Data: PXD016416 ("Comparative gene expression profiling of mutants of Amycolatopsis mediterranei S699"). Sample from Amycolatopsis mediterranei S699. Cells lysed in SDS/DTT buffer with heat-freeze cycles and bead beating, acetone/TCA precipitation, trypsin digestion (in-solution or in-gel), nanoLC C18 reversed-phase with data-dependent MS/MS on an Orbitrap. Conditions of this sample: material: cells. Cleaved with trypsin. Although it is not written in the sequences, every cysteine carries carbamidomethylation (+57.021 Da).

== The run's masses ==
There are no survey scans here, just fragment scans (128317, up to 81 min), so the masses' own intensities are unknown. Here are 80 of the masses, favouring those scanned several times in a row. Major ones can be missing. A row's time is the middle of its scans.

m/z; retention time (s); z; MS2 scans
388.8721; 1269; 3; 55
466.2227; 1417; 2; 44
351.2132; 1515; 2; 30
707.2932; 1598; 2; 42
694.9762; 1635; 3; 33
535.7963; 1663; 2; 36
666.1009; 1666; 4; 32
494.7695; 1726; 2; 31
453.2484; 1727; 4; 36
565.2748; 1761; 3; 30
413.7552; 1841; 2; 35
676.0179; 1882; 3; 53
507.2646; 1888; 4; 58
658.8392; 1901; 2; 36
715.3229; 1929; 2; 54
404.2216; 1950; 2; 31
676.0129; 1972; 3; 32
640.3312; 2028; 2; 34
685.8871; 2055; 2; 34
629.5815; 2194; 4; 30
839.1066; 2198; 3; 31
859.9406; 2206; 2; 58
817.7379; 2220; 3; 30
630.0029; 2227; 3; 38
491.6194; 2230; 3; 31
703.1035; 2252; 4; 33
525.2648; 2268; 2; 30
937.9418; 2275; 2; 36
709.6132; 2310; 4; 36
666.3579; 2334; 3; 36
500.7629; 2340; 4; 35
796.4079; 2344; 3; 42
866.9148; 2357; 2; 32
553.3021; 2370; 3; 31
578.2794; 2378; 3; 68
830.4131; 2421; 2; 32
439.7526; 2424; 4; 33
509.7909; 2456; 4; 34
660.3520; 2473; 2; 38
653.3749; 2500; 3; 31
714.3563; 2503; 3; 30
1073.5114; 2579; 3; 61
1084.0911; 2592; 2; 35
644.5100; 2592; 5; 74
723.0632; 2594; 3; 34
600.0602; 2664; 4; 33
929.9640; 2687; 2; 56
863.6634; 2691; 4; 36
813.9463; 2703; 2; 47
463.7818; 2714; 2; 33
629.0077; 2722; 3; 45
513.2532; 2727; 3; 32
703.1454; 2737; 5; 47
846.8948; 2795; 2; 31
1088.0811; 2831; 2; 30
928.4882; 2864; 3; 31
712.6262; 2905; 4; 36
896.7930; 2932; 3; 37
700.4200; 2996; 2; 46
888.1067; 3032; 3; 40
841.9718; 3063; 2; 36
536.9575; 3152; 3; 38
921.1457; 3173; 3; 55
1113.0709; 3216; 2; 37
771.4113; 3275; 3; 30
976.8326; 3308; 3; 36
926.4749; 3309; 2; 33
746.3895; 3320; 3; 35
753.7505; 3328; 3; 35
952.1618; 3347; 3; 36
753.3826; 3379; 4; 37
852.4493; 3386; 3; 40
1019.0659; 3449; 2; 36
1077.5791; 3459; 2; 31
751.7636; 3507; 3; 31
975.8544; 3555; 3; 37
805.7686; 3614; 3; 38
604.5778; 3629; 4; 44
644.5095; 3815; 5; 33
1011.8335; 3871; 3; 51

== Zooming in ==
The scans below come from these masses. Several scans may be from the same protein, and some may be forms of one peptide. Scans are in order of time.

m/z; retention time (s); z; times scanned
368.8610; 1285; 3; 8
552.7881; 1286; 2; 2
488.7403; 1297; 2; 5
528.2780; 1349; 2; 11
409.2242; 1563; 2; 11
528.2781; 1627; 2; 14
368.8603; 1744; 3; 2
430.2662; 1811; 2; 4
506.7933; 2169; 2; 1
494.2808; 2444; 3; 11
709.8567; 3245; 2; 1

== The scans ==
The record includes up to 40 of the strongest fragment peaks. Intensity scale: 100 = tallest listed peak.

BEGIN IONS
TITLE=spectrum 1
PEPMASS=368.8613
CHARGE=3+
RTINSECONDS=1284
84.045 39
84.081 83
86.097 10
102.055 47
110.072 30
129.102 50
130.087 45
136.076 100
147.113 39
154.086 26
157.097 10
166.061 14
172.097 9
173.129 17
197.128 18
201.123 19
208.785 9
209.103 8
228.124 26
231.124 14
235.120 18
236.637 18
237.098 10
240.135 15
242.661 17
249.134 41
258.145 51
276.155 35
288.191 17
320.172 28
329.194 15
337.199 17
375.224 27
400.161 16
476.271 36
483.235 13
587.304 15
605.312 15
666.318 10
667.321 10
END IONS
Explained peaks:
ion	m/z
immonium Y	136.076
immonium K-NH3	84.081
y2-H2O	258.145
y1-H2O	129.102
immonium E	102.055
y1-NH3	130.087
b2-NH3	249.134
y1	147.113
immonium E-H2O	84.045
y4	476.271
y2	276.155
immonium H	110.072
b3-NH3	320.172
y3	375.224
TV internal	201.123
TV-CO internal	173.129
b3	337.199
y5-H2O	587.304
y5	605.312
b4-NH3	483.235
HA internal	209.103
Interpretation: KHAYETVEK (confidence 99%)
Source protein: Phosphoribosylamine--glycine ligase (purD, A0A9R0P7T9)

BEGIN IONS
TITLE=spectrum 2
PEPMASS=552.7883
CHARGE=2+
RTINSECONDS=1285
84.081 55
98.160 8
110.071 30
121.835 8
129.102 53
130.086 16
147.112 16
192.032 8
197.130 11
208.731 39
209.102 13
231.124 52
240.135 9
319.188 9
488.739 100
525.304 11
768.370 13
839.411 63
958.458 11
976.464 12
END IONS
Explained peaks:
ion	m/z
y8^2+	488.739
y7	839.411
immonium K-NH3	84.081
y1-H2O	129.102
immonium H	110.071
y1-NH3	130.086
y1	147.112
HA internal	209.102
y6	768.370
y8	976.464
b8	958.458
b3-H2O	319.188
Interpretation: KHAYETVEK (confidence 99%)
Source protein: Phosphoribosylamine--glycine ligase (purD, A0A9R0P7T9)

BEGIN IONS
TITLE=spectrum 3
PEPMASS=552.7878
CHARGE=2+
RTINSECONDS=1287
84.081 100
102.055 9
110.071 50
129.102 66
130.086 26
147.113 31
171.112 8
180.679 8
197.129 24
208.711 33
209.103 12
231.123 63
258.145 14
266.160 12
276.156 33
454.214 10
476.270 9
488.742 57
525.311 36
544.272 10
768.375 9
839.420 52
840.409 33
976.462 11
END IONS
Same precursor as scan 2 and at about the same time. The peaks in common include that scan's y1, y6, y7, y8 and y8^2+.
Explained peaks:
ion	m/z
immonium K-NH3	84.081
y1-H2O	129.102
y8^2+	488.742
y7	839.420
immonium H	110.071
y2	276.156
y1	147.113
y1-NH3	130.086
y2-H2O	258.145
HA internal	209.103
b2	266.160
y8	976.462
prec-NH3^2+	544.272
immonium E	102.055
y4	476.270
y6	768.375
Interpretation: KHAYETVEK (confidence 99%)
Source protein: Phosphoribosylamine--glycine ligase (purD, A0A9R0P7T9)

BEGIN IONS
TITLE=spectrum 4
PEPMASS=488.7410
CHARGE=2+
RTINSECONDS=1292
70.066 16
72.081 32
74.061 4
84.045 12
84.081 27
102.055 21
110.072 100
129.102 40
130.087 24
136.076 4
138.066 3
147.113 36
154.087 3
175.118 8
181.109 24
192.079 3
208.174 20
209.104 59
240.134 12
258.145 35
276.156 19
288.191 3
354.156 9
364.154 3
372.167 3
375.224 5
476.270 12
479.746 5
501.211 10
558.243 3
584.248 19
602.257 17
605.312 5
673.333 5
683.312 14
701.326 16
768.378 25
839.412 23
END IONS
Compared with scan 3, the neutral mass is about 128.09 Da lighter. Recurring here: scan 3's y1, y2, y4, y6 and y7.
Explained peaks:
ion	m/z
immonium H	110.072
b2	209.104
y1-H2O	129.102
y1	147.113
y2-H2O	258.145
immonium V	72.081
immonium K-NH3	84.081
y6	768.378
a2	181.109
y1-NH3	130.087
y7	839.412
immonium E	102.055
b5-H2O	584.248
y2	276.156
b5	602.257
b6	701.326
b6-H2O	683.312
immonium E-H2O	84.045
y4	476.270
b4	501.211
b3-H2O	354.156
y5	605.312
y3	375.224
a6	673.333
immonium T	74.061
immonium Y	136.076
b3	372.167
AYE internal	364.154
Interpretation: HAYETVEK (confidence 99%)
Source protein: Phosphoribosylamine--glycine ligase (purD, A0A9R0P7T9)

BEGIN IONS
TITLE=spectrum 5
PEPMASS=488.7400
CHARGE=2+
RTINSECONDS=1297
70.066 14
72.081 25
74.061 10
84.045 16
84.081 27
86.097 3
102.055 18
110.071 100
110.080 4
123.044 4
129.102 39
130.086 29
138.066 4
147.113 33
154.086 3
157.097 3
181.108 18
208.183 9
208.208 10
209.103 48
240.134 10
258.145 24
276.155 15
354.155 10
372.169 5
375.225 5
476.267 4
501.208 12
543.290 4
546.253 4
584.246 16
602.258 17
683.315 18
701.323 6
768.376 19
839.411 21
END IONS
The same precursor as scan 4 and at about the same time. Shared peaks include scan 4's b5, b6, y1, y2, y3, y4, y6 and y7.
Explained peaks:
ion	m/z
immonium H	110.071
b2	209.103
y1-H2O	129.102
y1	147.113
y1-NH3	130.086
immonium K-NH3	84.081
immonium V	72.081
y2-H2O	258.145
y7	839.411
y6	768.376
b6-H2O	683.315
immonium E	102.055
a2	181.108
b5	602.258
b5-H2O	584.246
immonium E-H2O	84.045
y2	276.155
b4	501.208
b3-H2O	354.155
immonium T	74.061
b6	701.323
b3	372.169
y3	375.225
y4	476.267
Interpretation: HAYETVEK (confidence 99%)
Source protein: Phosphoribosylamine--glycine ligase (purD, A0A9R0P7T9)

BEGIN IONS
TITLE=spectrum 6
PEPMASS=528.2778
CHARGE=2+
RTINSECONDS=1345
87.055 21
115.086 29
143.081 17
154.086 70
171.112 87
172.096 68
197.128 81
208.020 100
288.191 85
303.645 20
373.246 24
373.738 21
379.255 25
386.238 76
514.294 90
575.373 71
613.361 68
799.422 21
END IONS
Explained peaks:
ion	m/z
y6	514.294
y4	386.238
y7	613.361
a2	115.086
immonium N	87.055
y9	799.422
b2	143.081
Interpretation: AANGEVGAPAAK (confidence 90%)
Source protein: Phosphoribosylamine--glycine ligase (purD, A0A9R0P7T9)

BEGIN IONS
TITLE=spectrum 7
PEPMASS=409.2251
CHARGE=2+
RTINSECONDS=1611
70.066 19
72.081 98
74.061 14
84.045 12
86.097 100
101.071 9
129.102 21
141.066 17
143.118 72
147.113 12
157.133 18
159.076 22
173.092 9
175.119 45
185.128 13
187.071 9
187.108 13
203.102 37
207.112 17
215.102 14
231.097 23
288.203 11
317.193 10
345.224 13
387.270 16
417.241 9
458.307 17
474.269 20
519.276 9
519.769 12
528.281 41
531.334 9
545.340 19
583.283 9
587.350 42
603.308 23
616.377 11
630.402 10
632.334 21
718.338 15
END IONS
Explained peaks:
ion	m/z
immonium L/I	86.097
immonium V	72.081
y1	175.119
y5	587.350
a2	203.102
b2	231.097
y4	474.269
a1	74.061
y3	345.224
immonium E-H2O	84.045
Interpretation: TELEVAR (confidence 95%)
Source protein: X-Pro dipeptidase (RAM_13930, A0A9R0U7Z6)
Probably mixed in: EAASALVR (2+, m/z 408.73): y3 387.270, y4 458.307, y5 545.340, y6 616.377

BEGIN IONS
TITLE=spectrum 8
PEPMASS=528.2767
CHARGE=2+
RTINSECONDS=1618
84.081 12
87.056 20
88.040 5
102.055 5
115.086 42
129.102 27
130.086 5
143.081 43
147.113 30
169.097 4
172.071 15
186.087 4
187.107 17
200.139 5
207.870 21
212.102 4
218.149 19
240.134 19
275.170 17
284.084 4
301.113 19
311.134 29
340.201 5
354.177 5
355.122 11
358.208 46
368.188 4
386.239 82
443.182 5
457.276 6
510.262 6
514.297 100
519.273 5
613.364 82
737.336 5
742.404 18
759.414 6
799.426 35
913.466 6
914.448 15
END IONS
Same precursor as scan 6, but 5 min later. Shared peaks include scan 6's b2, y4, y6, y7 and y9.
Explained peaks:
ion	m/z
y6	514.297
y4	386.239
y7	613.364
b2	143.081
a2	115.086
y9	799.426
y1	147.113
y1-H2O	129.102
immonium N	87.056
APA internal	240.134
y2	218.149
NGE internal	301.113
y8	742.404
NG internal	172.071
immonium K-NH3	84.081
y10	913.466
y5	457.276
y1-NH3	130.086
immonium E	102.055
prec-H2O^2+	519.273
b5	443.182
y2-H2O	200.139
AN internal	186.087
AP internal	169.097
Interpretation: AANGEVGAPAAK (confidence 99%)
Source protein: Phosphoribosylamine--glycine ligase (purD, A0A9R0P7T9)

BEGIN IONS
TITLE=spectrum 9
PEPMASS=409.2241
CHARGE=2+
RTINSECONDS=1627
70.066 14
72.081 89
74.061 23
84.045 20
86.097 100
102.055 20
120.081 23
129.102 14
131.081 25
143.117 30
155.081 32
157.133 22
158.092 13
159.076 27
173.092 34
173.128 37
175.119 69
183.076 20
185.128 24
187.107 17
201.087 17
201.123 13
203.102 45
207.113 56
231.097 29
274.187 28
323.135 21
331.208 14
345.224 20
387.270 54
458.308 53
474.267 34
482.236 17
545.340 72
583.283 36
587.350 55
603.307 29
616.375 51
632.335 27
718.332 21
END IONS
Same precursor as scan 7 and at about the same time. The peaks in common include scan 7's b2, y1, y3, y4 and y5.
Explained peaks:
ion	m/z
immonium L/I	86.097
immonium V	72.081
y1	175.119
y5	587.350
a2	203.102
y4	474.267
b2	231.097
a1	74.061
immonium E-H2O	84.045
y3	345.224
immonium E	102.055
y1-NH3	158.092
Interpretation: TELEVAR (confidence 95%)
Source protein: X-Pro dipeptidase (RAM_13930, A0A9R0U7Z6)
Probably mixed in: EAASALVR (2+, m/z 408.73): b2 201.087, y2 274.187, y3 387.270, y4 458.308, y5 545.340, y6 616.375

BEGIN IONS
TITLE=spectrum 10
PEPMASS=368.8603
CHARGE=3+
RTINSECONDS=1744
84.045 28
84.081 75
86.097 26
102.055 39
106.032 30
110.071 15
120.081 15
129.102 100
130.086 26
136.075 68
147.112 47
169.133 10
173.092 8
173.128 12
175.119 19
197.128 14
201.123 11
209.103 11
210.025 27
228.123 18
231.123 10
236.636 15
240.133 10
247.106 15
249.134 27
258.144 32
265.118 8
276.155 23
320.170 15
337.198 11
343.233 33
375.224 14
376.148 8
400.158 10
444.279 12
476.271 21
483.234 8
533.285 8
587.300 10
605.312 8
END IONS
Same neutral mass as scan 3, in a different charge state, but 8 min later. The peaks in common include that scan's y1, y2 and y4.
Explained peaks:
ion	m/z
y1-H2O	129.102
immonium K-NH3	84.081
immonium Y	136.075
y1	147.112
immonium E	102.055
y2-H2O	258.144
immonium E-H2O	84.045
b2-NH3	249.134
y1-NH3	130.086
y2	276.155
y4	476.271
b3-NH3	320.170
immonium H	110.071
y3	375.224
b3	337.198
y5-H2O	587.300
b4-NH3	483.234
y5	605.312
Interpretation: KHAYETVEK (confidence 99%)
Source protein: Phosphoribosylamine--glycine ligase (purD, A0A9R0P7T9)

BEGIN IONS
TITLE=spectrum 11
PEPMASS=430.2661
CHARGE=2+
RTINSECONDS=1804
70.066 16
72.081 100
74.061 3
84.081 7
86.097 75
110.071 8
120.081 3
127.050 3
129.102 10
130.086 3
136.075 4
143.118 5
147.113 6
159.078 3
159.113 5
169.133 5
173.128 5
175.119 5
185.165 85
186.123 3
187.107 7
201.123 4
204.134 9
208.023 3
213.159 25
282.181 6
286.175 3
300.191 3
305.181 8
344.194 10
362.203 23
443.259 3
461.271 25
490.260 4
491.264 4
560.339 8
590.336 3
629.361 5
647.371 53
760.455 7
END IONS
Explained peaks:
ion	m/z
immonium V	72.081
a2	185.165
immonium L/I	86.097
y7	647.371
y5	461.271
b2	213.159
y4	362.203
y1-H2O	129.102
y4-H2O	344.194
y2	204.134
y3	305.181
y6	560.339
immonium K-NH3	84.081
y8	760.455
y2-NH3	187.107
y1	147.113
b3-H2O	282.181
LS-CO internal	173.128
y7-H2O	629.361
LS internal	201.123
b3	300.191
immonium T	74.061
y5-H2O	443.259
y1-NH3	130.086
y2-H2O	186.123
SVV internal	286.175
Interpretation: VLSVVGTGK (confidence 99%)
Source protein: Phosphoribosylamine--glycine ligase (purD, A0A9R0P7T9)

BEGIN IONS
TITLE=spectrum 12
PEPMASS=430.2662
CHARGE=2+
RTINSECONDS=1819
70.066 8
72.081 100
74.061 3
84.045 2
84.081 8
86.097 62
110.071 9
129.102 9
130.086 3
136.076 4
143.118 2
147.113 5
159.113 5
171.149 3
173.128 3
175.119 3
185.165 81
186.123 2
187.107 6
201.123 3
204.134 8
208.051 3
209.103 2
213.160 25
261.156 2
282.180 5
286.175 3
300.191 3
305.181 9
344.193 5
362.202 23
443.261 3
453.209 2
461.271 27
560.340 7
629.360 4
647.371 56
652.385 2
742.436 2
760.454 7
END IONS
The same precursor as scan 11 and at about the same time. Shared peaks include scan 11's y1, y2, y3, y4, y5, y6, y7 and y8.
Explained peaks:
ion	m/z
immonium V	72.081
a2	185.165
immonium L/I	86.097
y7	647.371
y5	461.271
b2	213.160
y4	362.202
y1-H2O	129.102
y3	305.181
y2	204.134
immonium K-NH3	84.081
y6	560.340
y8	760.454
y2-NH3	187.107
y1	147.113
b3-H2O	282.180
y4-H2O	344.193
y7-H2O	629.360
y5-H2O	443.261
LS-CO internal	173.128
LS internal	201.123
y1-NH3	130.086
immonium T	74.061
b3	300.191
SVV internal	286.175
y2-H2O	186.123
Interpretation: VLSVVGTGK (confidence 99%)
Source protein: Phosphoribosylamine--glycine ligase (purD, A0A9R0P7T9)

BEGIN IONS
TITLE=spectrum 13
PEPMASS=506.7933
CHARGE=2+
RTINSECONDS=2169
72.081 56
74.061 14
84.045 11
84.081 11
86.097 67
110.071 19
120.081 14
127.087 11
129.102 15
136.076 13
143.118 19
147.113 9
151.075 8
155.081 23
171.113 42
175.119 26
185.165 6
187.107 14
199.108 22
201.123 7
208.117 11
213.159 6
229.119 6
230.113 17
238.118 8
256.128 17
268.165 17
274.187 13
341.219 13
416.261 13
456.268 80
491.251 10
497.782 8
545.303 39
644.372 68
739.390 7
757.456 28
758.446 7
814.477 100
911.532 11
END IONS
Explained peaks:
ion	m/z
y7	814.477
y8^2+	456.268
y5	644.372
immonium L/I	86.097
immonium V	72.081
a2	171.113
y4	545.303
y6	757.456
y1	175.119
PG internal	155.081
b2	199.108
PGL internal	268.165
b3	256.128
a1	74.061
y3	416.261
immonium E-H2O	84.045
y8	911.532
PG-CO internal	127.087
b3-H2O	238.118
VE-CO internal	201.123
LV internal	213.159
LV-CO internal	185.165
VE internal	229.119
Interpretation: TPGLVEQLR (confidence 99%)
Source protein: X-Pro dipeptidase (RAM_13930, A0A9R0U7Z6)

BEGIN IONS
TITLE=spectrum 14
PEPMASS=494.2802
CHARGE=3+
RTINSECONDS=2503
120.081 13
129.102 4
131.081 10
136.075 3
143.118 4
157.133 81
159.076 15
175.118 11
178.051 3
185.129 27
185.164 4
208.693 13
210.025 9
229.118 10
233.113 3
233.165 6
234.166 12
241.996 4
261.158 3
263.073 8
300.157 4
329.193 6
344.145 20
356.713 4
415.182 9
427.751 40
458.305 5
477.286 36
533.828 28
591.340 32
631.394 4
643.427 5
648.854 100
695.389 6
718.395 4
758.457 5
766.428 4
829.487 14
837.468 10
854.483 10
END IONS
Explained peaks:
ion	m/z
y13^2+	648.854
a2	157.133
y9^2+	427.751
y10^2+	477.286
y12^2+	591.340
y11^2+	533.828
b2	185.129
LDD internal	344.145
y1	175.118
LD internal	229.118
y9-NH3	837.468
b4	415.182
y3	329.193
y7-NH3	695.389
y8-NH3	766.428
y7^2+	356.713
b3	300.157
Interpretation: ALDDLVAAGGLRPGR (confidence 99%)
Source protein: X-Pro dipeptidase (RAM_13930, A0A9R0U7Z6)

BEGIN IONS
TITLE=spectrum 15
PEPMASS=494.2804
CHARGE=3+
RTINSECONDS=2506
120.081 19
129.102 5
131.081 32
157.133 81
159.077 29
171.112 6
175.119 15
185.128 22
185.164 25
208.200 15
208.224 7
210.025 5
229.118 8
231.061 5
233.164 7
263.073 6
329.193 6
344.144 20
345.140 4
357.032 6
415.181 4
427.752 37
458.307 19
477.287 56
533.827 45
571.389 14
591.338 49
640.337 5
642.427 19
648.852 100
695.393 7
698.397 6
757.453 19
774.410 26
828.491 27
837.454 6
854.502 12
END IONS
The same precursor as scan 14 and at about the same time. The peaks in common include that scan's b4, y1, y3, y9^2+, y10^2+, y11^2+, y12^2+ and y13^2+.
Explained peaks:
ion	m/z
y13^2+	648.852
a2	157.133
y10^2+	477.287
y12^2+	591.338
y11^2+	533.827
y9^2+	427.752
b2	185.128
LDD internal	344.144
y1	175.119
y9	854.502
LD internal	229.118
y7-NH3	695.393
VA internal	171.112
y3	329.193
DD internal	231.061
y13-NH3^2+	640.337
b4	415.181
Interpretation: ALDDLVAAGGLRPGR (confidence 99%)
Source protein: X-Pro dipeptidase (RAM_13930, A0A9R0U7Z6)
Probably mixed in: SAADALAVLR (2+, m/z 493.79): b2 159.077, b4 345.140, y4 458.307, y5 571.389, y6 642.427, y7 757.453, y8 828.491

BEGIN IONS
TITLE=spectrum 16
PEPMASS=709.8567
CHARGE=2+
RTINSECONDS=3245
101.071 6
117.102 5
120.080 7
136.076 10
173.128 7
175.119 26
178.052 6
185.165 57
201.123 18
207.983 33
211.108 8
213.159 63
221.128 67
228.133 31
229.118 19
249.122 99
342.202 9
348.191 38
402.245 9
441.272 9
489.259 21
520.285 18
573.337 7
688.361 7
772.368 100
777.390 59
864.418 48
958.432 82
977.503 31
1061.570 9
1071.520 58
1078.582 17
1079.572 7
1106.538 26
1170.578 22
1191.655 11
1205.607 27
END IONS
Explained peaks:
ion	m/z
y6	772.368
b2	249.122
y8	958.432
a2	221.128
VL internal	213.159
y9	1071.520
VL-CO internal	185.165
b3	348.191
y1	175.119
y10	1170.578
y3	489.259
immonium F	120.080
immonium Q	101.071
Interpretation: TFVLGEPADWQR (confidence 99%)
Source protein: X-Pro dipeptidase (RAM_13930, A0A9R0U7Z6)

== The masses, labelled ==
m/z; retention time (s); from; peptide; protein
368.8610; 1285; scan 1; KHAYETVEK; purD
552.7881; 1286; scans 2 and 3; KHAYETVEK; purD
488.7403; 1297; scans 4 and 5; HAYETVEK; purD
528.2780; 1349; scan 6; AANGEVGAPAAK; purD
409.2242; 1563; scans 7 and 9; TELEVAR; X-Pro dipeptidase (A0A9R0U7Z6)
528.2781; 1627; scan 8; AANGEVGAPAAK; purD
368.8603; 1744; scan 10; KHAYETVEK; purD
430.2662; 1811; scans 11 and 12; VLSVVGTGK; purD
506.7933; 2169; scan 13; TPGLVEQLR; X-Pro dipeptidase (A0A9R0U7Z6)
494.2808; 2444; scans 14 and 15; ALDDLVAAGGLRPGR; X-Pro dipeptidase (A0A9R0U7Z6)
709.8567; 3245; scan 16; TFVLGEPADWQR; X-Pro dipeptidase (A0A9R0U7Z6)

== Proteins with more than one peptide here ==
- Scans 1, 2, 3, 4, 5, 6, 8, 10, 11 and 12: 4 peptides of Phosphoribosylamine--glycine ligase (purD, A0A9R0P7T9). These scans cover residues 371-379, 386-394 and 410-421 of its 424 residues.
- Scans 7, 9, 13, 14, 15 and 16: 4 peptides of X-Pro dipeptidase (RAM_13930, A0A9R0U7Z6). These scans cover residues 124-132, 153-174 and 236-247 of its 362 residues.